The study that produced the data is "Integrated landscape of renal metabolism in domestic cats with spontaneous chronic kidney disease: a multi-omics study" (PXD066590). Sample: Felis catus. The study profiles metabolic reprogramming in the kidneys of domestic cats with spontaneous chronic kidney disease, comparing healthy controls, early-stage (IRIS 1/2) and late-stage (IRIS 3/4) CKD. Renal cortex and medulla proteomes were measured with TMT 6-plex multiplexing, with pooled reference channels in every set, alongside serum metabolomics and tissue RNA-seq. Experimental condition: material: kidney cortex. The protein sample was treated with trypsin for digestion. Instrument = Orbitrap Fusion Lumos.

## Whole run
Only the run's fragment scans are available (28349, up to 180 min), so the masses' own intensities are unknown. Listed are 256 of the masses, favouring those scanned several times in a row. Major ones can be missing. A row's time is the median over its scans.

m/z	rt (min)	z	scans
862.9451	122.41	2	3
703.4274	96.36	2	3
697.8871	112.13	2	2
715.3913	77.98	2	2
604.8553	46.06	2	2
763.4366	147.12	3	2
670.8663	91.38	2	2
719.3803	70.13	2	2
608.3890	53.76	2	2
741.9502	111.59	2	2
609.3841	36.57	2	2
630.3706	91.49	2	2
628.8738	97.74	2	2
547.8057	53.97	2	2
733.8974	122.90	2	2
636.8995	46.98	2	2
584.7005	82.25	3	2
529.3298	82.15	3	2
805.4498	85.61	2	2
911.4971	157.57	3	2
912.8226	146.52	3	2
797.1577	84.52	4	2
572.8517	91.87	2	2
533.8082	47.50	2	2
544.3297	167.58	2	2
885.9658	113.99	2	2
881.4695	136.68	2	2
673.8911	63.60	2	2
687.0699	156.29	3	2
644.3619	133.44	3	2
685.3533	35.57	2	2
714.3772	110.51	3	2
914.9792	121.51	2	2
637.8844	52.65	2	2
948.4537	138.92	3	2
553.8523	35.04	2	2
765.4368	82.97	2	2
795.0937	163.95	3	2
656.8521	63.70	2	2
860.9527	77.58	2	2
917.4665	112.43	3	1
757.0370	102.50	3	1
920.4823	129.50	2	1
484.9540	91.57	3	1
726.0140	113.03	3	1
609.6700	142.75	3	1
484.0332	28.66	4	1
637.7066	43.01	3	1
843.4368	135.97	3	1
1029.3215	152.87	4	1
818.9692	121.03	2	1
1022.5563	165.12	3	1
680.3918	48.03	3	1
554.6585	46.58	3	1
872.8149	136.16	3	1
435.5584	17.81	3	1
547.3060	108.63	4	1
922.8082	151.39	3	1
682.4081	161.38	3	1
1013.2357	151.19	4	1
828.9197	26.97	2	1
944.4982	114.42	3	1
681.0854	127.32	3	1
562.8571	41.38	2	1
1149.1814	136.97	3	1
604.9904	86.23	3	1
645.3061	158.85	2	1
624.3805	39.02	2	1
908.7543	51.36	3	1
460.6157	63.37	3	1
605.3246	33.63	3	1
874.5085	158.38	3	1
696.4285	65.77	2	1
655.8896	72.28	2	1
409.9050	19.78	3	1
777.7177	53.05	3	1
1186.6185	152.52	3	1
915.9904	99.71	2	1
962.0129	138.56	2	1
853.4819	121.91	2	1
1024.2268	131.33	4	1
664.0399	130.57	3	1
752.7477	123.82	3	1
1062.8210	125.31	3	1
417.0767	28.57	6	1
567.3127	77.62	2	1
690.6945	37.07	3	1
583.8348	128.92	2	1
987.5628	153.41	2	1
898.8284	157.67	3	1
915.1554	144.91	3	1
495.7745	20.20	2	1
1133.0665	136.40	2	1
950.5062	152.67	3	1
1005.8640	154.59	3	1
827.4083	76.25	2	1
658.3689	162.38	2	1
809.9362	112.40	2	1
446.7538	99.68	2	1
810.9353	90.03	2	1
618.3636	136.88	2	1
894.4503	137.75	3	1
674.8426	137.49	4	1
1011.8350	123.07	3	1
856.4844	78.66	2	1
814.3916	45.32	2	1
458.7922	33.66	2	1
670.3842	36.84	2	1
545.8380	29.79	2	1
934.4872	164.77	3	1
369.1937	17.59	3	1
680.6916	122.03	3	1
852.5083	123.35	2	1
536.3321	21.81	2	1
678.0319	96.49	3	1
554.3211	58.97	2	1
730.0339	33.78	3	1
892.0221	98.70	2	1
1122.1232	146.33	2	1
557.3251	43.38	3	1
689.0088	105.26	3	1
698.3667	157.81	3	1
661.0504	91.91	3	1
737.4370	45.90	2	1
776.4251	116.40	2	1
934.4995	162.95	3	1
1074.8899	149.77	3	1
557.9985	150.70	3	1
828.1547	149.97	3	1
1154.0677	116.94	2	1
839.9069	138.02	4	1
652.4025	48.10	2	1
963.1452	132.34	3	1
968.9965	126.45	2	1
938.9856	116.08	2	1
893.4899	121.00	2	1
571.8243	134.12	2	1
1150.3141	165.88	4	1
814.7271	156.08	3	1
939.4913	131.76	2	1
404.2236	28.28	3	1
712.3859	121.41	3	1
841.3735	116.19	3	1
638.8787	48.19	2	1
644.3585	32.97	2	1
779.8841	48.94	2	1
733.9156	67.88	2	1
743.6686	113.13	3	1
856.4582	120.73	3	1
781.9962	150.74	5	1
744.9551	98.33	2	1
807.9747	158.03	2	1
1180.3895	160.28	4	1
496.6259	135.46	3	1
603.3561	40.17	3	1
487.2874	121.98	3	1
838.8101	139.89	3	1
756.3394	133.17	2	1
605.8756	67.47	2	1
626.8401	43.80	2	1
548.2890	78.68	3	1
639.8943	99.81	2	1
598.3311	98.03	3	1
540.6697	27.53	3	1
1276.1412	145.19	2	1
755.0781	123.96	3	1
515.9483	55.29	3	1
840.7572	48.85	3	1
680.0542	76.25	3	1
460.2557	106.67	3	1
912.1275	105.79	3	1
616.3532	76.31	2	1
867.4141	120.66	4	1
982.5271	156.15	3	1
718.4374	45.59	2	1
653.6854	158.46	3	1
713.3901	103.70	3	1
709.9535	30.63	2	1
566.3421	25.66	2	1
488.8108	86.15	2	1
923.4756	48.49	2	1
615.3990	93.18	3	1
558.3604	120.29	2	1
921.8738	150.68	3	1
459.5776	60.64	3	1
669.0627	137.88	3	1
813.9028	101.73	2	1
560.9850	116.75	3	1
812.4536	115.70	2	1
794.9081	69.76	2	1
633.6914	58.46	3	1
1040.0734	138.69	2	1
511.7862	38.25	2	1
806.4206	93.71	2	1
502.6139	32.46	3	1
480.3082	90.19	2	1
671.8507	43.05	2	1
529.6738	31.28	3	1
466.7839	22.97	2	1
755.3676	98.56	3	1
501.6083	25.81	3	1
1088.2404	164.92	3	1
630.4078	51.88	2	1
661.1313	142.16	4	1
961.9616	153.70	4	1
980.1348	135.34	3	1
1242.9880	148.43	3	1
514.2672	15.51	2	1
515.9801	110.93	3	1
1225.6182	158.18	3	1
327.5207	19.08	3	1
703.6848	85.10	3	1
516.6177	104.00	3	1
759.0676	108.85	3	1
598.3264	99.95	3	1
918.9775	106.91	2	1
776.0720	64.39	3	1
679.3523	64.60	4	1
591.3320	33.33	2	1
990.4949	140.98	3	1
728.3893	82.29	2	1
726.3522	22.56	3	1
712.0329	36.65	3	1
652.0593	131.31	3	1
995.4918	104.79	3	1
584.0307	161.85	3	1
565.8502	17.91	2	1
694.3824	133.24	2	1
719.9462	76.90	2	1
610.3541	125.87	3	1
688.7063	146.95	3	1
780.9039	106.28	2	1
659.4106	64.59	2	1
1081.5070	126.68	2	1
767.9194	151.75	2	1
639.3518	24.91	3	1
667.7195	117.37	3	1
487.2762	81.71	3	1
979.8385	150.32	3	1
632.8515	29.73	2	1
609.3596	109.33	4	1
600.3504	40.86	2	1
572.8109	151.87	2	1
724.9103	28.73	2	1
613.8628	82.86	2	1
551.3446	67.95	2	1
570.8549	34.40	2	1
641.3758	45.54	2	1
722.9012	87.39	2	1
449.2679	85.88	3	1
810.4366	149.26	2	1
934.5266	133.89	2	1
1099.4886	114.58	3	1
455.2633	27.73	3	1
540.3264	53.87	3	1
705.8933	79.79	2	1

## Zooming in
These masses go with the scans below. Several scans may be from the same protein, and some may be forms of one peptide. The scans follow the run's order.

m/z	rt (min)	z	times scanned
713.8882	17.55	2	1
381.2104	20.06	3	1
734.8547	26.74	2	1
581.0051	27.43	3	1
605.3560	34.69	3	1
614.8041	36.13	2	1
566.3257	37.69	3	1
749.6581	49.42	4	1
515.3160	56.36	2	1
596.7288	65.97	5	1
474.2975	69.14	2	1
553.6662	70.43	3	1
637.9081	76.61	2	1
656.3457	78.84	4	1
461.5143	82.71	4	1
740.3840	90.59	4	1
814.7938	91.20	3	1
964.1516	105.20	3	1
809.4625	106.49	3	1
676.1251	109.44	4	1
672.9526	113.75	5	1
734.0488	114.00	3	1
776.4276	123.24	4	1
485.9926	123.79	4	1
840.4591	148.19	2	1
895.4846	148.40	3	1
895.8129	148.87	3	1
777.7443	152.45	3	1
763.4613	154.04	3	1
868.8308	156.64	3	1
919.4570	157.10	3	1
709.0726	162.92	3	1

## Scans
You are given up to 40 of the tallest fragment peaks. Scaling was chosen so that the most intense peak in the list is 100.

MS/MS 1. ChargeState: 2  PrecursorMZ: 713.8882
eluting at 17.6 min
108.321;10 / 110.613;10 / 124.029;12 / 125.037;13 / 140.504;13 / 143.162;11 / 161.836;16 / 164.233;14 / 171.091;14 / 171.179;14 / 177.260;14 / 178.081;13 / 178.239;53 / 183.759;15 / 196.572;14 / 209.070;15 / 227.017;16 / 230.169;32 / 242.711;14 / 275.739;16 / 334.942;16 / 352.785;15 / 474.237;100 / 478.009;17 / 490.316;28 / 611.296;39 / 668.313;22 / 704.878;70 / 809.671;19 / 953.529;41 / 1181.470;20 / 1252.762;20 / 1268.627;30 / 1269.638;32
Rank 1: (+229.16)-EDHTPQNK(+229.16) - fair
Protein: L-lactate dehydrogenase (LDHA, A0ABI7YCM0), if the peptide is right
Explained peaks:
- y2, 490.316
- y6, 953.529
- b2, 474.237
- b3, 611.296
- prec-H2O(2+), 704.878
- intact tag, 230.169

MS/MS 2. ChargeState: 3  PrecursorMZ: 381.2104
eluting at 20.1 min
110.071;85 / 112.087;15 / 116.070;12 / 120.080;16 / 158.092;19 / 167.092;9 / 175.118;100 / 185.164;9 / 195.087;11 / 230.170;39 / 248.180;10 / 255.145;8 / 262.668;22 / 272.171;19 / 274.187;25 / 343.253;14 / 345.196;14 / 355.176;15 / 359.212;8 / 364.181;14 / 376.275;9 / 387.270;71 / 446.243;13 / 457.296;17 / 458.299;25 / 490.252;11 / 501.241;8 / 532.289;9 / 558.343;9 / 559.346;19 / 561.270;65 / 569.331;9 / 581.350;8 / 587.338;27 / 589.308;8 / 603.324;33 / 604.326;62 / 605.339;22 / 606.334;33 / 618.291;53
Rank 1: (+229.16)-DTDGHLVR - firm
Protein: PDZ domain-containing protein (PDZK1, A0ABI7ZKX1)
Explained peaks:
- y1, 175.118
- y2, 274.187
- y3, 387.270
- y4(2+), 262.668
- y5, 581.350
- b1, 345.196
- b2, 446.243
- b3, 561.270
- b4, 618.291
- y1-NH3, 158.092
- internal-GH-CO, 167.092
- internal-GH, 195.087
- immonium H, 110.071
- immonium R-NH3, 112.087
- intact tag, 230.170

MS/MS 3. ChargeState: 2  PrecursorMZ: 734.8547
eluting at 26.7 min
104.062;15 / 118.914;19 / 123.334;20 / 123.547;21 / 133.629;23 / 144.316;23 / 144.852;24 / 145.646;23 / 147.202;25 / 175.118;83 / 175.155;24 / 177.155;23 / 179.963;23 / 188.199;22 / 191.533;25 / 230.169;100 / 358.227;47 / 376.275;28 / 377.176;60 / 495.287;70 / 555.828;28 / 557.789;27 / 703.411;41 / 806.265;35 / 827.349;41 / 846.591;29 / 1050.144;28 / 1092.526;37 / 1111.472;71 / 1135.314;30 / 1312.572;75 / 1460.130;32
Rank 1: (+229.16)-QHFTSFDSDR - firm
Protein: EF-hand domain-containing protein (SRI, A0ABI7WBZ3)
Explained peaks:
- y1, 175.118
- y3, 377.176
- y7, 827.349
- y9, 1111.472
- b1, 358.227
- b2, 495.287
- b7, 1092.526
- intact tag, 230.169

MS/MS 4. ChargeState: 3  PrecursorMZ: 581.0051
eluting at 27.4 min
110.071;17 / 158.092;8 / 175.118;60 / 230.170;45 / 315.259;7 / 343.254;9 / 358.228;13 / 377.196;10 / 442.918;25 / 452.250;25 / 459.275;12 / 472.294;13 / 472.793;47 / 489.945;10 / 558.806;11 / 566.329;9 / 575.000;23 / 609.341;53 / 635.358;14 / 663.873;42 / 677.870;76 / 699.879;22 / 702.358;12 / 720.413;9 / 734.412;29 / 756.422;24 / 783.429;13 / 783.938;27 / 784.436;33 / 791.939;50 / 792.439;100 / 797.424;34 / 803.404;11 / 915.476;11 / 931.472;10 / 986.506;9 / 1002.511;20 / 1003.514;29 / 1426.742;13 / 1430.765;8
Rank 1: (+229.16)-IEK(+229.16)DTDGHLVR - firm
Protein: PDZ domain-containing protein (PDZK1, A0ABI7ZKX1)
Explained peaks:
- y1, 175.118
- y7, 797.424
- y9(2+), 635.358
- y10(2+), 699.879
- b1, 343.254
- b2, 472.294
- b4(2+), 472.793
- b7(2+), 609.341
- b8(2+), 677.870
- b9(2+), 734.412
- y1-NH3, 158.092
- a1, 315.259
- prec-H2O(3+), 575.000
- immonium H, 110.071
- intact tag, 230.170

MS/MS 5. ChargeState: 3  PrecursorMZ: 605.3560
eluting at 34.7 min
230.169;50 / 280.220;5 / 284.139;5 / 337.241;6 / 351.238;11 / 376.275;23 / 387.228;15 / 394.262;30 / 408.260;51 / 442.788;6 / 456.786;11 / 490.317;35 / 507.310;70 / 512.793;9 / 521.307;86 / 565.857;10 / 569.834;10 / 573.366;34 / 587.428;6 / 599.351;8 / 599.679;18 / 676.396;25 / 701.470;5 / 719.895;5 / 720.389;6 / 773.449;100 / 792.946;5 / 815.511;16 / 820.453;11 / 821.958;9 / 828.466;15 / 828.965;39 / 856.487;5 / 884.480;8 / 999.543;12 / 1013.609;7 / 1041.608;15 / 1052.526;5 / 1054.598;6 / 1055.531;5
Rank 1: no peptide assigned

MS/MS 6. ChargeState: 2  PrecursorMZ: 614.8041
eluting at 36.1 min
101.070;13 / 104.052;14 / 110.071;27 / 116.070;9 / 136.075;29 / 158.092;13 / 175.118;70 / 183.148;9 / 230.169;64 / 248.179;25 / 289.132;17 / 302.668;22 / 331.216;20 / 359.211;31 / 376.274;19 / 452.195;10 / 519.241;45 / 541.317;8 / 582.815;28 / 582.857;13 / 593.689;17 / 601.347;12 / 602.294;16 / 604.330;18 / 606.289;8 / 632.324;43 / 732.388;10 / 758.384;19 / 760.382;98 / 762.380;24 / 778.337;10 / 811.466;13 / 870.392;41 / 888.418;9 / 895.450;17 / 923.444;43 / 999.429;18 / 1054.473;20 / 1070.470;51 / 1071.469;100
Rank 1: (+229.16)-EC(+57.02)IQYMR - firm
Protein: Myosin light chain kinase, smooth muscle (MYLK, A0ABI7XTJ0)
Explained peaks:
- y1, 175.118
- y6, 870.392
- b1, 359.211
- b2, 519.241
- b3, 632.324
- b4, 760.382
- b5, 923.444
- y1-NH3, 158.092
- y2-NH3, 289.132
- y3-NH3, 452.195
- a1, 331.216
- a3, 604.330
- a4, 732.388
- a5, 895.450
- prec-NH3(2+), 606.289
- immonium Q, 101.070
- immonium M, 104.052
- immonium Y, 136.075
- intact tag, 230.169

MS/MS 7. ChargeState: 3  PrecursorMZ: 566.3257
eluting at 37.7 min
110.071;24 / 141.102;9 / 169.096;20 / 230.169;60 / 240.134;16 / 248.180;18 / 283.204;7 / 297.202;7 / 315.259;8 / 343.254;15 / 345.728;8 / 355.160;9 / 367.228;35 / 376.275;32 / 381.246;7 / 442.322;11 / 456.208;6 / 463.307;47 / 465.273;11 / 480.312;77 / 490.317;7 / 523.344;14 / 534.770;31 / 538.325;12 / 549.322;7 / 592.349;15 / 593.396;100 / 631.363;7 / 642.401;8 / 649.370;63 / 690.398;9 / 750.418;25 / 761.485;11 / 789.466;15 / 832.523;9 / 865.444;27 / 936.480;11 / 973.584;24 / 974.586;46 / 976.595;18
Rank 1: (+229.16)-HLIPAAN(+0.98)TGESK(+229.16) - firm
Protein: 14-3-3 domain-containing protein (YWHAE, A0ABI8AMK1)
Explained peaks:
- y1, 376.275
- y2, 463.307
- y3, 592.349
- y4, 649.370
- y5, 750.418
- y6, 865.444
- y7, 936.480
- b1, 367.228
- b2, 480.312
- b3, 593.396
- b3(2+), 297.202
- b4(2+), 345.728
- b5, 761.485
- b5(2+), 381.246
- b6, 832.523
- y4-H2O, 631.363
- b7-H2O(2+), 465.273
- internal-PA-CO, 141.102
- internal-PA, 169.096
- internal-PAA, 240.134
- internal-PAAN(+0.98), 355.160
- internal-PAAN(+0.98)T, 456.208
- immonium H, 110.071
- intact tag, 230.169

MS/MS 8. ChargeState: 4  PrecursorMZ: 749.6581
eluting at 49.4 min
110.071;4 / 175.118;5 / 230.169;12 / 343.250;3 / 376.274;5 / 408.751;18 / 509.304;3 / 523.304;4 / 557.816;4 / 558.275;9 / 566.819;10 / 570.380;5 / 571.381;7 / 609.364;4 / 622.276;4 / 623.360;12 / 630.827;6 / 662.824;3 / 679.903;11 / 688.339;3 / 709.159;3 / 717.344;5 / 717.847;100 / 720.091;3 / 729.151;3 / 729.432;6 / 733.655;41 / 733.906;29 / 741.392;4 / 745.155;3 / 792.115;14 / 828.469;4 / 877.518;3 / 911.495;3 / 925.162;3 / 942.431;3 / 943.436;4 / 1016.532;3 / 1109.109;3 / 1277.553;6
Rank 1: (+229.16)-K(+229.16)GGDQTSLLVVDK(+229.16)ETDHM(+15.99)YR - firm
Protein: PDZ domain-containing protein (PDZK1, A0ABI7ZKX1)
Explained peaks:
- y1, 175.118
- y4, 622.276
- y8(2+), 662.824
- b4(2+), 408.751
- b6(2+), 523.304
- b7(2+), 566.819
- b8(2+), 623.360
- b9(2+), 679.903
- b10(2+), 729.432
- b14(3+), 720.091
- b16(3+), 792.115
- y4-CH4SO, 558.275
- y8-CH4SO(2+), 630.827
- b7-H2O(2+), 557.816
- prec-CH4SO(4+), 733.655
- prec-H2O(4+), 745.155
- immonium H, 110.071
- intact tag, 230.169
- prec-CH4SO(4+) isotope, 733.906

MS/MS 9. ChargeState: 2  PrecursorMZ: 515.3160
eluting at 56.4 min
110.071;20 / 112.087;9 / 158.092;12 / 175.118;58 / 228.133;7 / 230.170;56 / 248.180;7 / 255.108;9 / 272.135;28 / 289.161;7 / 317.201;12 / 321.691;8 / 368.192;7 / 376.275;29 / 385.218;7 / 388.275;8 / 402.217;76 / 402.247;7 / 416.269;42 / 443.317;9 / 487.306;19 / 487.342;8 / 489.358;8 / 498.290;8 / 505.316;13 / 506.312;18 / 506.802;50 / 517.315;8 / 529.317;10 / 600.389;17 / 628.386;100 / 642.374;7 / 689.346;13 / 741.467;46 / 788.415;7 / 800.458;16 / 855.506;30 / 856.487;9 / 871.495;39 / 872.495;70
Rank 1: unassigned

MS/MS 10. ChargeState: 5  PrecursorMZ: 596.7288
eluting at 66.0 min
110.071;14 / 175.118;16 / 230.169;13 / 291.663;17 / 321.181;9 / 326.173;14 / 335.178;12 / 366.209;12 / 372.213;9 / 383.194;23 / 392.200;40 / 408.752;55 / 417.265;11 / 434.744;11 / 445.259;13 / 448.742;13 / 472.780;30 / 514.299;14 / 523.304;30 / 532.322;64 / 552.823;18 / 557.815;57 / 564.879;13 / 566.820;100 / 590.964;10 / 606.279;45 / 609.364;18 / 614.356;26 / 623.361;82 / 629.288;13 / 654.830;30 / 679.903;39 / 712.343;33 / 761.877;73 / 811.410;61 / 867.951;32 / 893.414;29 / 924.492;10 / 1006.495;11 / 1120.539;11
Against scan 8, this peptide measures about 16.00 Da lighter. Recurring here: that scan's b4(2+), b6(2+), b7(2+), b8(2+), b9(2+) and y1. Shifted by that mass, divided by the ion's charge: that scan's y4 to 606.279, y8(2+) to 654.830.
Rank 1: (+229.16)-K(+229.16)GGDQTSLLVVDK(+229.16)ETDHMYR - firm
Protein: PDZ domain-containing protein (PDZK1, A0ABI7ZKX1)
Explained peaks:
- y1, 175.118
- y4, 606.279
- y8(2+), 654.830
- y9(2+), 712.343
- y10(2+), 761.877
- y11(2+), 811.410
- y12(2+), 867.951
- y13(2+), 924.492
- b4(2+), 408.752
- b5(2+), 472.780
- b6(2+), 523.304
- b7(2+), 566.820
- b8(2+), 623.361
- b9(2+), 679.903
- b6-H2O(2+), 514.299
- b7-H2O(2+), 557.815
- b8-H2O(2+), 614.356
- immonium H, 110.071
- intact tag, 230.169
Probable co-eluting peptide: (+229.16)-TNHSNIMDDPFIR, charge 3, m/z 596.97; its peaks: b2 445.259, y4 532.322, y7 893.414, y8 1006.495, y9 1120.539

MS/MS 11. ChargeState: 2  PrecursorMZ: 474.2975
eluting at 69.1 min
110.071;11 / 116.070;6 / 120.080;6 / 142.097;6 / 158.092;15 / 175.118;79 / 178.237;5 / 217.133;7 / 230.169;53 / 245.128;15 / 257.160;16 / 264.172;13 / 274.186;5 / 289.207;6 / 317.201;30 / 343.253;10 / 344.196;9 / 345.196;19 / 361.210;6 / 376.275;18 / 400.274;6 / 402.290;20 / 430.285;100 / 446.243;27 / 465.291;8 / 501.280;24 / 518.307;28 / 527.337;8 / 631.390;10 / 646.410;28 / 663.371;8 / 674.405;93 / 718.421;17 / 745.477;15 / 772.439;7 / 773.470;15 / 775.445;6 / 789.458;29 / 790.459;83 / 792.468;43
Rank 1: unknown

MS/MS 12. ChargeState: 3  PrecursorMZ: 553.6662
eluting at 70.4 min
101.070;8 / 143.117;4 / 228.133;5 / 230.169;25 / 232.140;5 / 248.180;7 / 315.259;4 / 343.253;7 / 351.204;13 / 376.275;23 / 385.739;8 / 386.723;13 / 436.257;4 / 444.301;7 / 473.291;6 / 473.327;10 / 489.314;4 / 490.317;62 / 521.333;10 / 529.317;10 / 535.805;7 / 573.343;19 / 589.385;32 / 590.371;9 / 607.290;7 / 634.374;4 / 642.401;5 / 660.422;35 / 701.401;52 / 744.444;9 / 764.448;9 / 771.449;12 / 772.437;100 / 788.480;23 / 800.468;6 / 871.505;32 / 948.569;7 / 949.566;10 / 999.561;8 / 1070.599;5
Rank 1: (+229.16)-LTEQAVQAVNK(+229.16) - firm
Protein: Serine/threonine-protein phosphatase CPPED1 (CPPED1, A0ABI7WIN5)
Explained peaks:
- y1, 376.275
- y2, 490.317
- y3, 589.385
- y4, 660.422
- y5, 788.480
- b1, 343.253
- b2, 444.301
- b3, 573.343
- b4, 701.401
- b5, 772.437
- b6, 871.505
- b7, 999.561
- b8, 1070.599
- y2-NH3, 473.291
- y5-NH3, 771.449
- a1, 315.259
- a5, 744.444
- internal-VQ, 228.133
- immonium Q, 101.070
- intact tag, 230.169

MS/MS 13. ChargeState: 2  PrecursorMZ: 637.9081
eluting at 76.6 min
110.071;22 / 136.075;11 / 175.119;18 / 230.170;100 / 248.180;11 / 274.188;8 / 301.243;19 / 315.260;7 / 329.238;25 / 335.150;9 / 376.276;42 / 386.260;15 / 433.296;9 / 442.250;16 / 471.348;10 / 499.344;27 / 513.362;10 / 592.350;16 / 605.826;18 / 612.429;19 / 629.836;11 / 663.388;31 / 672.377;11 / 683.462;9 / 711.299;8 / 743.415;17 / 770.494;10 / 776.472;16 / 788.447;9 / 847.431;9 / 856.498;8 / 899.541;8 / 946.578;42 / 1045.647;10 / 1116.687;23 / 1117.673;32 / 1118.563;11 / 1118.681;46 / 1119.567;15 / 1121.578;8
Rank 1: (+229.16)-VGLLASEK(+229.16) - firm
Protein: Glucosylceramidase (GBA, A0ABI7WYW2)
Explained peaks:
- y1, 376.276
- y3, 592.350
- y4, 663.388
- y5, 776.472
- y7, 946.578
- b1, 329.238
- b2, 386.260
- b3, 499.344
- b4, 612.429
- b5, 683.462
- b6, 770.494
- b7, 899.541
- a1, 301.243
- a3, 471.348
- intact tag, 230.170
Probable co-eluting peptide: (+229.16)-EEALALMNR, charge 2, m/z 638.35; its peaks: y1 175.119, b4 672.377, b5 743.415, y7 788.447, b6 856.498

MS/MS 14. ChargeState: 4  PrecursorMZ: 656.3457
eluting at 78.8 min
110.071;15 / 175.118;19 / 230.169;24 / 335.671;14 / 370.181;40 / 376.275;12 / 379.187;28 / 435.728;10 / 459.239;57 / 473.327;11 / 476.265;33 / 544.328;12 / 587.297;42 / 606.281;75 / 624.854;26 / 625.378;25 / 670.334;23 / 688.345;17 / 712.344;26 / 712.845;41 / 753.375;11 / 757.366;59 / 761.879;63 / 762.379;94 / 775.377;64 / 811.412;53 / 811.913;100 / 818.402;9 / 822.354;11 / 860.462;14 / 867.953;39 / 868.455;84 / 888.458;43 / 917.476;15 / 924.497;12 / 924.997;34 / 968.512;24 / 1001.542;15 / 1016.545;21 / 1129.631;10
Compared with scan 10, the neutral mass is about 357.25 Da lighter. Shared peaks include that scan's y1, y4, y9(2+), y10(2+), y11(2+), y12(2+) and y13(2+).
Rank 1: (+229.16)-GGDQTSLLVVDK(+229.16)ETDHMYR - firm
Protein: PDZ domain-containing protein (PDZK1, A0ABI7ZKX1)
Explained peaks:
- y1, 175.118
- y4, 606.281
- y6, 822.354
- y9(2+), 712.344
- y10(2+), 761.879
- y11(2+), 811.412
- y12(2+), 867.953
- y13(2+), 924.497
- b3, 459.239
- b4, 587.297
- b5, 688.345
- b6, 775.377
- b7, 888.458
- b8, 1001.542
- b5-H2O, 670.334
- b6-H2O, 757.366
- a7, 860.462
- immonium H, 110.071
- intact tag, 230.169
- y9(2+) isotope, 712.845
- y10(2+) isotope, 762.379
- y11(2+) isotope, 811.913

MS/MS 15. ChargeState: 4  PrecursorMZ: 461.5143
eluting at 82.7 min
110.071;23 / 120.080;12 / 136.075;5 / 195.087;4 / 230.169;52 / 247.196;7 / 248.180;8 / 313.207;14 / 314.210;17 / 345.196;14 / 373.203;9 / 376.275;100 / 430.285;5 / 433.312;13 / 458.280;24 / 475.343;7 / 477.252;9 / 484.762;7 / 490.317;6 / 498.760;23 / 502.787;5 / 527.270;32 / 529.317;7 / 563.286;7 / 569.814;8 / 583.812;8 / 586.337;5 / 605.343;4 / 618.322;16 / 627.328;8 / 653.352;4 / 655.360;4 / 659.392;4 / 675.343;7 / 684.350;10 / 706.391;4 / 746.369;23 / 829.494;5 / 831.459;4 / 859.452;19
Rank 1: no confident match

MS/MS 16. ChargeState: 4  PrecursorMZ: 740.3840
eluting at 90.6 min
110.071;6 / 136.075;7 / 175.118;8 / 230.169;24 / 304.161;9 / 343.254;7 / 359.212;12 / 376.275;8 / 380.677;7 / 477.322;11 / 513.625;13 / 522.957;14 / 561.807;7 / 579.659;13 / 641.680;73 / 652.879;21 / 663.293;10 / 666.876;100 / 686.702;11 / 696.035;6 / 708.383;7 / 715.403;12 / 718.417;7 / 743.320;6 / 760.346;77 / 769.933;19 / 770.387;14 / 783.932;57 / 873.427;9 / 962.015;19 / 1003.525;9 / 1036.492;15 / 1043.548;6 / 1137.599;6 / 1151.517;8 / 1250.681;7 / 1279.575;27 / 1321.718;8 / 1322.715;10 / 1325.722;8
Rank 1: (+229.16)-EPNAEVPRPIPHIGADYIPTEEER - firm
Protein: OCIA domain-containing protein 1 (OCIAD1, A0ABI7W5U7)
Explained peaks:
- y1, 175.118
- y2, 304.161
- y5, 663.293
- y6, 760.346
- y6(2+), 380.677
- y7, 873.427
- y8, 1036.492
- y9, 1151.517
- y11, 1279.575
- b1, 359.212
- b5, 770.387
- b8(2+), 561.807
- b10(2+), 666.876
- b11(2+), 715.403
- b12(2+), 783.932
- b12(3+), 522.957
- b14(3+), 579.659
- b16(2+), 962.015
- b16(3+), 641.680
- b17(2+), 1043.548
- b17(3+), 696.035
- y6-NH3, 743.320
- immonium H, 110.071
- immonium Y, 136.075
- intact tag, 230.169

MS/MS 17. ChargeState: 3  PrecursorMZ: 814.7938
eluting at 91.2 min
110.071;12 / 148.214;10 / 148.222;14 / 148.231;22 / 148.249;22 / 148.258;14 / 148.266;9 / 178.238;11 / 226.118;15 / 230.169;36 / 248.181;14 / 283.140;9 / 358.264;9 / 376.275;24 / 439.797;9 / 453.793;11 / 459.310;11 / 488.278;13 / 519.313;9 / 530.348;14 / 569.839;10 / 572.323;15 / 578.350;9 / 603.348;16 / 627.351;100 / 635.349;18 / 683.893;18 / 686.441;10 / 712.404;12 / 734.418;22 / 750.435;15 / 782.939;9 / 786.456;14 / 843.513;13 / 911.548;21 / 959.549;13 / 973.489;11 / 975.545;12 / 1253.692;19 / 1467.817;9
Rank 1: (+229.16)-K(+229.16)GVYMTDITPQGVAM(+15.99)K(+229.16) - firm
Protein: PDZ domain-containing protein (PDZK1, A0ABI7ZKX1)
Explained peaks:
- y1, 376.275
- y5, 750.435
- y7, 975.545
- y7(2+), 488.278
- b4(2+), 453.793
- b5(2+), 519.313
- b6(2+), 569.839
- b7, 1253.692
- b7(2+), 627.351
- b8(2+), 683.893
- b9, 1467.817
- b9(2+), 734.418
- b10(2+), 782.939
- y1-H2O, 358.264
- y2-CH4SO, 459.310
- y3-CH4SO, 530.348
- y5-CH4SO, 686.441
- y7-CH4SO, 911.548
- internal-PQ, 226.118
- internal-PQG, 283.140
- intact tag, 230.169

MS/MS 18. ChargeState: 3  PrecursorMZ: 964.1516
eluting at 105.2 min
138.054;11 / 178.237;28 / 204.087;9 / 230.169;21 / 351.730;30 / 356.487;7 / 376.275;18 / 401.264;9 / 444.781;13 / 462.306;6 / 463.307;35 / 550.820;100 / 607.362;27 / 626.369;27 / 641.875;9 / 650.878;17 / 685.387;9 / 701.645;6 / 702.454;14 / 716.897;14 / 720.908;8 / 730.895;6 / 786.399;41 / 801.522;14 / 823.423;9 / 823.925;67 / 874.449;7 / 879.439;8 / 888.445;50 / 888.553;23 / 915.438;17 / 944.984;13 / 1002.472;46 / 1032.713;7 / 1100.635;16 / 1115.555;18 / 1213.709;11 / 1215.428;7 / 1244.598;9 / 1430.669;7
Rank 1: (+229.16)-K(+229.16)DVSPDLSC(+57.02)ADELSEC(+57.02)YSK(+229.16) - firm
Protein: Chloride channel CLIC-like protein 1 (CLCC1, A0ABI7ZH99)
Explained peaks:
- y1, 376.275
- y2, 463.307
- y3, 626.369
- y4, 786.399
- y5, 915.438
- y6, 1002.472
- y7, 1115.555
- y8, 1244.598
- y10, 1430.669
- b2, 702.454
- b2(2+), 351.730
- b3, 801.522
- b3(2+), 401.264
- b4, 888.553
- b4(2+), 444.781
- b6, 1100.635
- b6(2+), 550.820
- b7, 1213.709
- b7(2+), 607.362
- b8(2+), 650.878
- b9(2+), 730.895
- b11(2+), 823.925
- b12(2+), 888.445
- b13(2+), 944.984
- b8-H2O(2+), 641.875
- b12-H2O(2+), 879.439
- intact tag, 230.169

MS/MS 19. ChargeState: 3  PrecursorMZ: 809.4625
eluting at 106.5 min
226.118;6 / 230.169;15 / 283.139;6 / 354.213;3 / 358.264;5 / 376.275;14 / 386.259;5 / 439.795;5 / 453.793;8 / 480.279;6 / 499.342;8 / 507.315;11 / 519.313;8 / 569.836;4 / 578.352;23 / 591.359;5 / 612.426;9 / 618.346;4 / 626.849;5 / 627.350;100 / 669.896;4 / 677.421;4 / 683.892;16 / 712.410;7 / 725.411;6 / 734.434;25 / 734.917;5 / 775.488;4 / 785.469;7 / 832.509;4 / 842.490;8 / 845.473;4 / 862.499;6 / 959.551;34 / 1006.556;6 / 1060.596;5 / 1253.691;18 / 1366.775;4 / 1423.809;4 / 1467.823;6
Relative to scan 17, the neutral mass is about 15.99 Da lighter. Shared peaks include that scan's b4(2+), b5(2+), b6(2+), b7, b7(2+), b8(2+), b9 and y1. Shifted by that mass, divided by the ion's charge: scan 17's y5 to 734.434, y7 to 959.551, y7(2+) to 480.279.
Rank 1: (+229.16)-K(+229.16)GVYMTDITPQGVAMK(+229.16) - firm
Protein: PDZ domain-containing protein (PDZK1, A0ABI7ZKX1)
Explained peaks:
- y1, 376.275
- y2, 507.315
- y3, 578.352
- y4, 677.421
- y5, 734.434
- y6, 862.499
- y7, 959.551
- y7(2+), 480.279
- y8, 1060.596
- b4(2+), 453.793
- b5(2+), 519.313
- b6(2+), 569.836
- b7, 1253.691
- b7(2+), 627.350
- b8, 1366.775
- b8(2+), 683.892
- b9, 1467.823
- y1-H2O, 358.264
- y6-NH3, 845.473
- b7-H2O(2+), 618.346
- b9-H2O(2+), 725.411
- internal-PQ, 226.118
- internal-PQG, 283.139
- intact tag, 230.169

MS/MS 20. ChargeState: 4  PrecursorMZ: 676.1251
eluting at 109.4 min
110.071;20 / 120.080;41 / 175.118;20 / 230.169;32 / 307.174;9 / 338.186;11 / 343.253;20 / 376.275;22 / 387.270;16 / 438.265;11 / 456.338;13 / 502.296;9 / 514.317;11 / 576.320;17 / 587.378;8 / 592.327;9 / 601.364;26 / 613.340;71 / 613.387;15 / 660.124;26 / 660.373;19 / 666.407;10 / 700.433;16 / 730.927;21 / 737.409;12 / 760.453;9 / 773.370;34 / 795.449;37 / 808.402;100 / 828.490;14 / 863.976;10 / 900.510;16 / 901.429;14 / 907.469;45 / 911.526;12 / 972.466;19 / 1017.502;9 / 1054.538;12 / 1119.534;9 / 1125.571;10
Rank 1: (+229.16)-INGVFVDK(+229.16)EEHM(+15.99)QVVDLVR - firm
Protein: PDZ domain-containing protein (PDZK1, A0ABI7ZKX1)
Explained peaks:
- y1, 175.118
- y3, 387.270
- y4, 502.296
- y5, 601.364
- y6, 700.433
- y7, 828.490
- b1, 343.253
- b3, 514.317
- b4, 613.387
- b5, 760.453
- b8(2+), 666.407
- b9(2+), 730.927
- b10(2+), 795.449
- b11(2+), 863.976
- b11(3+), 576.320
- y8-CH4SO, 911.526
- prec-CH4SO(4+), 660.124
- immonium H, 110.071
- immonium F, 120.080
- intact tag, 230.169
- prec-CH4SO(4+) isotope, 660.373
Probable co-eluting peptide: (+229.16)-GGTFTDVFAQC(+57.02)PGGQVR, charge 3, m/z 676.01; its peaks: b4 592.327, y6 613.340, y7 773.370, b6 808.402, y8 901.429, b7 907.469, y9 972.466, b8 1054.538, y10 1119.534, b9 1125.571

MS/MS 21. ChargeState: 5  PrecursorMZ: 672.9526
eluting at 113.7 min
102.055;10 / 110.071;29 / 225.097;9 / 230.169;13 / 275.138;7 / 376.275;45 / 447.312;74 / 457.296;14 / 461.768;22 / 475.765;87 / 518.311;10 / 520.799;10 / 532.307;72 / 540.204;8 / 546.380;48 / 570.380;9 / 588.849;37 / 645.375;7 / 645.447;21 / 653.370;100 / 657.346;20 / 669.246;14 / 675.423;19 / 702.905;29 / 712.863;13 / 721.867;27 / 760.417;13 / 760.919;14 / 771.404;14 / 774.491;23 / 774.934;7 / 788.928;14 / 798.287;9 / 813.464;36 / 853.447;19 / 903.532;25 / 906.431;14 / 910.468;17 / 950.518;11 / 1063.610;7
Rank 1: (+229.16)-AGVLAGDHLIEVN(+0.98)GENVEDASHEEVVAK(+229.16) - firm
Protein: PDZ domain-containing protein (PDZK1, A0ABI7ZKX1)
Explained peaks:
- y1, 376.275
- y2, 447.312
- y3, 546.380
- y4, 645.447
- y5, 774.491
- y6, 903.532
- y7(2+), 520.799
- y10(2+), 657.346
- y11(2+), 721.867
- y12(2+), 771.404
- b3, 457.296
- b4, 570.380
- b7, 813.464
- b8, 950.518
- b8(2+), 475.765
- b9, 1063.610
- b9(2+), 532.307
- b10(2+), 588.849
- b11(2+), 653.370
- b12(2+), 702.905
- b13(2+), 760.417
- b14(2+), 788.928
- b15(2+), 853.447
- b16(2+), 910.468
- y11-H2O(2+), 712.863
- internal-SH, 225.097
- immonium E, 102.055
- immonium H, 110.071
- intact tag, 230.169
- b13(2+) isotope, 760.919

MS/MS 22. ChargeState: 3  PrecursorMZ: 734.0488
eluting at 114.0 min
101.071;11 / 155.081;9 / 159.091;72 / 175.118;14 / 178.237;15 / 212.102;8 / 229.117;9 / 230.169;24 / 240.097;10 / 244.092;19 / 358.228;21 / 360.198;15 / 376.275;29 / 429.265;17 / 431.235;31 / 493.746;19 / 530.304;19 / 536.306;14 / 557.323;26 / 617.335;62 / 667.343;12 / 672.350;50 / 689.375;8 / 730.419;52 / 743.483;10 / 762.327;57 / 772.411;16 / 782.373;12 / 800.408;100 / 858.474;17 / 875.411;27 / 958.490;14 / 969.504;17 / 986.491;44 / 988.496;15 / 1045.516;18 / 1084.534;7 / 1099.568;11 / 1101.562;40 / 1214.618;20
Rank 1: (+229.16)-QAQDQWLDQQLSVAGQR - firm
Protein: Serine/threonine-protein phosphatase CPPED1 (CPPED1, A0ABI7WIN5)
Explained peaks:
- y1, 175.118
- y3, 360.198
- y4, 431.235
- y5, 530.304
- y6, 617.335
- y7, 730.419
- y8, 858.474
- y10, 1101.562
- b1, 358.228
- b2, 429.265
- b3, 557.323
- b4, 672.350
- b5, 800.408
- b6, 986.491
- b7, 1099.568
- y9-NH3, 969.504
- y10-NH3, 1084.534
- a5, 772.411
- a6, 958.490
- internal-LD, 229.117
- internal-QD, 244.092
- immonium Q, 101.071
- immonium W, 159.091
- intact tag, 230.169

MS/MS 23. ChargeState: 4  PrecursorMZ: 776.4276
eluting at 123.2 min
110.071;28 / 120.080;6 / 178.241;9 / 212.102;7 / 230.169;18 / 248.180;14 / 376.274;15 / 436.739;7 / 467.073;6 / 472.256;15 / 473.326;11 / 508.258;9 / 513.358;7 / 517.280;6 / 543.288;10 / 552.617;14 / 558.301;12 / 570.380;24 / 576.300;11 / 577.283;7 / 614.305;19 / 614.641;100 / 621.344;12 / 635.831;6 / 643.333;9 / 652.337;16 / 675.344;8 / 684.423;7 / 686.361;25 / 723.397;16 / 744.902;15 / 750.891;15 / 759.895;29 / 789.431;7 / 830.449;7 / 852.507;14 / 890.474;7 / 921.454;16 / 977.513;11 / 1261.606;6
Rank 1: (+229.16)-YDIPATAATAASPTPNPVPSVPANPPK(+229.16) - good
Protein: Fibronectin type-III domain-containing protein (HCFC1, A0ABI7VWJ8)
Explained peaks:
- y1, 376.274
- y2, 473.326
- y3, 570.380
- y4, 684.423
- y6, 852.507
- b2, 508.258
- b3, 621.344
- b5, 789.431
- b6, 890.474
- intact tag, 230.169

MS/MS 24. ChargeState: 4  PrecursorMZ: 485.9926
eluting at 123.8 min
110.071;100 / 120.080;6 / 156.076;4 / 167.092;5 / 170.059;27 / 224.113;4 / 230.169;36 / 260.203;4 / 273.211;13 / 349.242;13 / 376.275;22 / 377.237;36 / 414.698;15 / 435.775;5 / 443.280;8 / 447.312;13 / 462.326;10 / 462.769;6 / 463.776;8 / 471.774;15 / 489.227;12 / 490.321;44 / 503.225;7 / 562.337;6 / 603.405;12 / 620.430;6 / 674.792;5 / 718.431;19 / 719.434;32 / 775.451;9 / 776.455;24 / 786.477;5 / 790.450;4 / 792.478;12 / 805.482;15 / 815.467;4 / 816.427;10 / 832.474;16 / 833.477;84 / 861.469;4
Rank 1: unidentified

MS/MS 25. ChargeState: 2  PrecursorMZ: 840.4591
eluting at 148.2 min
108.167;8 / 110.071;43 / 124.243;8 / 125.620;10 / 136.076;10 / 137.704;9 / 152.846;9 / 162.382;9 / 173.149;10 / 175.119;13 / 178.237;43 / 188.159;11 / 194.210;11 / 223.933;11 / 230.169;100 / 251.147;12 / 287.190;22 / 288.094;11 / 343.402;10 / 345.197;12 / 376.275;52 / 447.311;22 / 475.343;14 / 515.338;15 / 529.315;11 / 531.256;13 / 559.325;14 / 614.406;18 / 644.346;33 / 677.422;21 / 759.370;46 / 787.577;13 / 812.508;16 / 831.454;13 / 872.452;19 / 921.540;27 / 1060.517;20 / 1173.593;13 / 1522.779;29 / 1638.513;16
Rank 1: (+229.16)-GIEDDLMGLMK(+229.16) - firm
Protein: Serine/threonine-protein phosphatase CPPED1 (CPPED1, A0ABI7WIN5)
Explained peaks:
- y1, 376.275
- y4, 677.422
- y6, 921.540
- b1, 287.190
- b3, 529.315
- b4, 644.346
- b5, 759.370
- b6, 872.452
- b8, 1060.517
- b9, 1173.593
- prec-H2O(2+), 831.454
- intact tag, 230.169

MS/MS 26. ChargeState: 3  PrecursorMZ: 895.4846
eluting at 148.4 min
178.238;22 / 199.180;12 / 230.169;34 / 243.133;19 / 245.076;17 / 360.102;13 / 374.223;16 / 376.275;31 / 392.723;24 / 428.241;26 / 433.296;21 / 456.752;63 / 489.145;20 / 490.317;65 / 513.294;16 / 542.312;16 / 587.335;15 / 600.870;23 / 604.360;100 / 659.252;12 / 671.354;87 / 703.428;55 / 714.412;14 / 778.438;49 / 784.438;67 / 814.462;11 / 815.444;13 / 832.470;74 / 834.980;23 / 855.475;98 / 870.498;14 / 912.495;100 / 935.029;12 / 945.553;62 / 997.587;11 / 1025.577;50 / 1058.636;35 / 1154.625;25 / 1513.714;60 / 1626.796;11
Rank 1: (+229.16)-GSPAELAGLEDEDIIIEVNGGK(+229.16) - firm
Protein: PDZ domain-containing protein (PDZK1, A0ABI7ZKX1)
Explained peaks:
- y1, 376.275
- y2, 433.296
- y3, 490.317
- y4, 604.360
- y5, 703.428
- y6, 832.470
- y7, 945.553
- y8, 1058.636
- b2, 374.223
- b4, 542.312
- b5, 671.354
- b6, 784.438
- b7, 855.475
- b8, 912.495
- b9, 1025.577
- b10, 1154.625
- b13, 1513.714
- b14, 1626.796
- y4-NH3, 587.335
- y6-H2O, 814.462
- y6-NH3, 815.444
- a9, 997.587
- internal-EL, 243.133
- internal-ED, 245.076
- internal-DED, 360.102
- internal-EDED, 489.145
- intact tag, 230.169

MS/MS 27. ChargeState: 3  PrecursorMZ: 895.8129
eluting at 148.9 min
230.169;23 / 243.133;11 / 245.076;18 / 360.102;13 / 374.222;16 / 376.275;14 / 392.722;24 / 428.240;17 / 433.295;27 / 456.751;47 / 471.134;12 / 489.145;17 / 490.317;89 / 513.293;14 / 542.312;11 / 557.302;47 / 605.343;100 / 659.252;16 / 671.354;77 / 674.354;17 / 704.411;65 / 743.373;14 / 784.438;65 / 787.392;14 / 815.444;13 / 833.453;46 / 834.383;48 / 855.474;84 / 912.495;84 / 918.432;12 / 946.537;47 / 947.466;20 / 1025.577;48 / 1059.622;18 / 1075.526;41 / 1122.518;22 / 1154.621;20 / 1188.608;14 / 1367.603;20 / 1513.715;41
Against scan 26, this peptide measures about 0.98 Da heavier. Recurring here: scan 26's b7, b8, b9, b10, b13, y1, y2 and y3. Shifted by that mass: that scan's y4 to 605.343, y5 to 704.411, y6 to 833.453, y7 to 946.537, y8 to 1059.622.
Rank 1: (+229.16)-GSPAELAGLEDEDIIIEVN(+0.98)GGK(+229.16) - firm
Protein: PDZ domain-containing protein (PDZK1, A0ABI7ZKX1)
Explained peaks:
- y1, 376.275
- y2, 433.295
- y3, 490.317
- y4, 605.343
- y5, 704.411
- y6, 833.453
- y7, 946.537
- y8, 1059.622
- b2, 374.222
- b4, 542.312
- b5, 671.354
- b6, 784.438
- b7, 855.474
- b8, 912.495
- b9, 1025.577
- b10, 1154.621
- b13, 1513.715
- y6-H2O, 815.444
- internal-EL, 243.133
- internal-ED, 245.076
- internal-DED, 360.102
- internal-EDED, 489.145
- intact tag, 230.169

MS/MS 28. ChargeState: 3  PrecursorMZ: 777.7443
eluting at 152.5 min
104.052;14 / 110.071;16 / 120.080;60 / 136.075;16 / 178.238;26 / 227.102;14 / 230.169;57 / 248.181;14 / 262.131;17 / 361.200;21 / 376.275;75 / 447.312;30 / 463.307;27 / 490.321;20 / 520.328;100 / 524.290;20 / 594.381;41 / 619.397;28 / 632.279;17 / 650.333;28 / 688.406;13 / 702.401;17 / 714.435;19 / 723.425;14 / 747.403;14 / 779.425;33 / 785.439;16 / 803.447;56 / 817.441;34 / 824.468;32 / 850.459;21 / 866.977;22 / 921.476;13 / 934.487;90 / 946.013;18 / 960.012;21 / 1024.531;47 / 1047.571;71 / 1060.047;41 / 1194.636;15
Rank 1: (+229.16)-LFPDTMLFASEAC(+57.02)VGSK(+229.16) - firm
Protein: Glucosylceramidase (GBA, A0ABI7WYW2)
Explained peaks:
- y1, 376.275
- y2, 463.307
- y3, 520.328
- y4, 619.397
- y5, 779.425
- y6, 850.459
- b2, 490.321
- b4, 702.401
- b5, 803.447
- b6, 934.487
- b7, 1047.571
- b8, 1194.636
- b5-H2O, 785.439
- immonium M, 104.052
- immonium F, 120.080
- intact tag, 230.169

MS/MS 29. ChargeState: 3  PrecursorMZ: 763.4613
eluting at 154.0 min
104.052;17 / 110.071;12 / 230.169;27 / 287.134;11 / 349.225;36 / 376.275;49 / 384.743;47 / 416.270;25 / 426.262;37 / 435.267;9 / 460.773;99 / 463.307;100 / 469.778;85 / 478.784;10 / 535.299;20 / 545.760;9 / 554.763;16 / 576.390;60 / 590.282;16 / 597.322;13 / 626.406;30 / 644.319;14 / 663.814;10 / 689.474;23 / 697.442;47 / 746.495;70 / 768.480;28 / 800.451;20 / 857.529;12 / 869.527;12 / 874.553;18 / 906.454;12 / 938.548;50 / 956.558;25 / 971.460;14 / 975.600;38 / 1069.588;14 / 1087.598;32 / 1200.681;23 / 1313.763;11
Rank 1: (+229.16)-SVPLAATSMLITQGLISK(+229.16) - firm
Protein: OCIA domain-containing protein 1 (OCIAD1, A0ABI7W5U7)
Explained peaks:
- y1, 376.275
- y2, 463.307
- y3, 576.390
- y4, 689.474
- y5, 746.495
- y6, 874.553
- y7, 975.600
- b2, 416.270
- b4, 626.406
- b5, 697.442
- b6, 768.480
- b7, 869.527
- b8, 956.558
- b9, 1087.598
- b10, 1200.681
- b11, 1313.763
- y6-NH3, 857.529
- b8-H2O, 938.548
- b9-H2O, 1069.588
- internal-TQG, 287.134
- immonium M, 104.052
- intact tag, 230.169

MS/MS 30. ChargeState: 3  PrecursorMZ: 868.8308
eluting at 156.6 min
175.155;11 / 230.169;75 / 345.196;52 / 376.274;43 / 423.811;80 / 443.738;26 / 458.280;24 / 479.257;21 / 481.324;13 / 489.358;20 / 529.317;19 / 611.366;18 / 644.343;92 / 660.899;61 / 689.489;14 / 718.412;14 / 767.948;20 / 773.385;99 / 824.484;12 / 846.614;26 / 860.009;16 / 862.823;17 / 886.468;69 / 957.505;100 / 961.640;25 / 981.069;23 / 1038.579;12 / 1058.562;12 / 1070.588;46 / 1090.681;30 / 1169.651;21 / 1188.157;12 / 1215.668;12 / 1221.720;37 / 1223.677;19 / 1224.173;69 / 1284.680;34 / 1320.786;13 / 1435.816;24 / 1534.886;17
Rank 1: (+229.16)-DLADELALVDVMEDK(+229.16)LK(+229.16) - firm
Protein: L-lactate dehydrogenase (LDHA, A0ABI7YCM0)
Explained peaks:
- y1, 376.274
- y2, 489.358
- y3, 846.614
- y3(2+), 423.811
- y4, 961.640
- y4(2+), 481.324
- y5, 1090.681
- y6, 1221.720
- y6(2+), 611.366
- y7, 1320.786
- y7(2+), 660.899
- y8, 1435.816
- y8(2+), 718.412
- y9, 1534.886
- y9(2+), 767.948
- y10(2+), 824.484
- y11(2+), 860.009
- y13(2+), 981.069
- y14(2+), 1038.579
- b1, 345.196
- b2, 458.280
- b3, 529.317
- b4, 644.343
- b5, 773.385
- b6, 886.468
- b7, 957.505
- b8, 1070.588
- b9, 1169.651
- b10, 1284.680
- b15(2+), 1058.562
- prec-H2O(3+), 862.823
- intact tag, 230.169

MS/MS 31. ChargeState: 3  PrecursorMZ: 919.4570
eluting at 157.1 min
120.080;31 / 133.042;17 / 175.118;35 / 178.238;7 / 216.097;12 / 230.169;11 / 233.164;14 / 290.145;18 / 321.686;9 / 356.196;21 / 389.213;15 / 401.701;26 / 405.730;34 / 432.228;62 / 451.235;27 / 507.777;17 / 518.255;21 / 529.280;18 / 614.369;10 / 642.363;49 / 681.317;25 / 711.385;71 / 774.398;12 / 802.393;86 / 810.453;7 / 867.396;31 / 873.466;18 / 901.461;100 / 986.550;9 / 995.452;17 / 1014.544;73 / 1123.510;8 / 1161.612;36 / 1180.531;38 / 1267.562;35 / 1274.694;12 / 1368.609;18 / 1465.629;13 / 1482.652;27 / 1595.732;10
Rank 1: (+229.16)-SDPLC(+57.02)VLFLNTSGQQWYEVDR - firm
Protein: C2 domain-containing protein (CPNE3, A0ABI7XRD3)
Explained peaks:
- y1, 175.118
- y2, 290.145
- y3, 389.213
- y4, 518.255
- y5, 681.317
- y6, 867.396
- y7, 995.452
- y8, 1123.510
- y9, 1180.531
- y10, 1267.562
- y11, 1368.609
- y12, 1482.652
- y13, 1595.732
- b2, 432.228
- b3, 529.280
- b4, 642.363
- b5, 802.393
- b6, 901.461
- b7, 1014.544
- b8, 1161.612
- b9, 1274.694
- y12-NH3, 1465.629
- a4, 614.369
- a5, 774.398
- a6, 873.466
- a7, 986.550
- internal-NT, 216.097
- immonium F, 120.080
- immonium C(cam), 133.042
- intact tag, 230.169

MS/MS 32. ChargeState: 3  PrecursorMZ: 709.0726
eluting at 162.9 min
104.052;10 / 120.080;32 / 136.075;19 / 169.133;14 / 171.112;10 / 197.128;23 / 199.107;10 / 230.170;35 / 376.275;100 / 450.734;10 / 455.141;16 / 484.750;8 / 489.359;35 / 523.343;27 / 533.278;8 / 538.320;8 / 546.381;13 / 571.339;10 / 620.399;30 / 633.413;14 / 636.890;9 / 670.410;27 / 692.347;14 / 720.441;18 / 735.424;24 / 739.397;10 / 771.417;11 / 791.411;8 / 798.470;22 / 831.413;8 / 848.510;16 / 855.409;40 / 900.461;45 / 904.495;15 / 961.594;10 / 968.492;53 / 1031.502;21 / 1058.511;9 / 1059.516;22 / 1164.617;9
Rank 1: not identified
Seems to contain ions of: (+229.16)-NVQAEEMVEFSSGLK(+229.16), charge 3, m/z 709.38; its peaks: y1 376.275, y2 489.359, y3 546.381, b3 571.339, y4 633.413, y5 720.441, b5 771.417, b6 900.461, b7 1031.502

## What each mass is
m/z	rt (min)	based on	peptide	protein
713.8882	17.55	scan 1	(+229.16)-EDHTPQNK(+229.16) (uncertain)	LDHA, if the peptide is right
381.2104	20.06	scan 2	(+229.16)-DTDGHLVR	PDZK1
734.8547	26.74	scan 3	(+229.16)-QHFTSFDSDR	SRI
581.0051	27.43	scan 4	(+229.16)-IEK(+229.16)DTDGHLVR	PDZK1
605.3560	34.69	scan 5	no label	-
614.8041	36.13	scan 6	(+229.16)-EC(+57.02)IQYMR	MYLK
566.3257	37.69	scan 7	(+229.16)-HLIPAAN(+0.98)TGESK(+229.16)	YWHAE
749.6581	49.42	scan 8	(+229.16)-K(+229.16)GGDQTSLLVVDK(+229.16)ETDHM(+15.99)YR	PDZK1
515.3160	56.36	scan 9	no label	-
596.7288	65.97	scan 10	(+229.16)-K(+229.16)GGDQTSLLVVDK(+229.16)ETDHMYR	PDZK1
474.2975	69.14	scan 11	no label	-
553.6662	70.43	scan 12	(+229.16)-LTEQAVQAVNK(+229.16)	CPPED1
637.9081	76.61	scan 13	(+229.16)-VGLLASEK(+229.16)	GBA
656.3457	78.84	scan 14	(+229.16)-GGDQTSLLVVDK(+229.16)ETDHMYR	PDZK1
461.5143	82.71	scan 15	no label	-
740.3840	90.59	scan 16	(+229.16)-EPNAEVPRPIPHIGADYIPTEEER	OCIAD1
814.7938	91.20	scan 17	(+229.16)-K(+229.16)GVYMTDITPQGVAM(+15.99)K(+229.16)	PDZK1
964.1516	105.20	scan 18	(+229.16)-K(+229.16)DVSPDLSC(+57.02)ADELSEC(+57.02)YSK(+229.16)	CLCC1
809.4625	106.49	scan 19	(+229.16)-K(+229.16)GVYMTDITPQGVAMK(+229.16)	PDZK1
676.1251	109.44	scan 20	(+229.16)-INGVFVDK(+229.16)EEHM(+15.99)QVVDLVR	PDZK1
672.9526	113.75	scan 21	(+229.16)-AGVLAGDHLIEVN(+0.98)GENVEDASHEEVVAK(+229.16)	PDZK1
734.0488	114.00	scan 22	(+229.16)-QAQDQWLDQQLSVAGQR	CPPED1
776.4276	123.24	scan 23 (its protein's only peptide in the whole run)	(+229.16)-YDIPATAATAASPTPNPVPSVPANPPK(+229.16)	HCFC1 (rests on one peptide)
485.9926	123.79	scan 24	no label	-
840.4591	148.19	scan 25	(+229.16)-GIEDDLMGLMK(+229.16)	CPPED1
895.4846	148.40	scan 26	(+229.16)-GSPAELAGLEDEDIIIEVNGGK(+229.16)	PDZK1
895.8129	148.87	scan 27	(+229.16)-GSPAELAGLEDEDIIIEVN(+0.98)GGK(+229.16)	PDZK1
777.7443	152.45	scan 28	(+229.16)-LFPDTMLFASEAC(+57.02)VGSK(+229.16)	GBA
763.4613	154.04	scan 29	(+229.16)-SVPLAATSMLITQGLISK(+229.16)	OCIAD1
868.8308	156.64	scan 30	(+229.16)-DLADELALVDVMEDK(+229.16)LK(+229.16)	LDHA
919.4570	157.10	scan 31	(+229.16)-SDPLC(+57.02)VLFLNTSGQQWYEVDR	CPNE3
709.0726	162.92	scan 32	no label	-

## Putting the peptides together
- Scans 2, 4, 8, 10, 14, 17, 19, 20, 21, 26 and 27: 8 peptides of PDZ domain-containing protein (PDZK1, A0ABI7ZKX1). These scans cover residues 101-111, 133-151, 231-274, 385-404 and 482-503 of its 592 residues.
- Scans 12, 22 and 25: 3 peptides of Serine/threonine-protein phosphatase CPPED1 (CPPED1, A0ABI7WIN5). These scans cover residues 67-77, 179-195 and 301-311 of its 313 residues.
- Scans 13 and 28: 2 peptides of Glucosylceramidase (GBA, A0ABI7WYW2). These scans cover residues 320-336 and 424-431 of its 487 residues.
- Scans 16 and 29: 2 peptides of OCIA domain-containing protein 1 (OCIAD1, A0ABI7W5U7). These scans cover residues 65-88 and 103-120 of its 303 residues.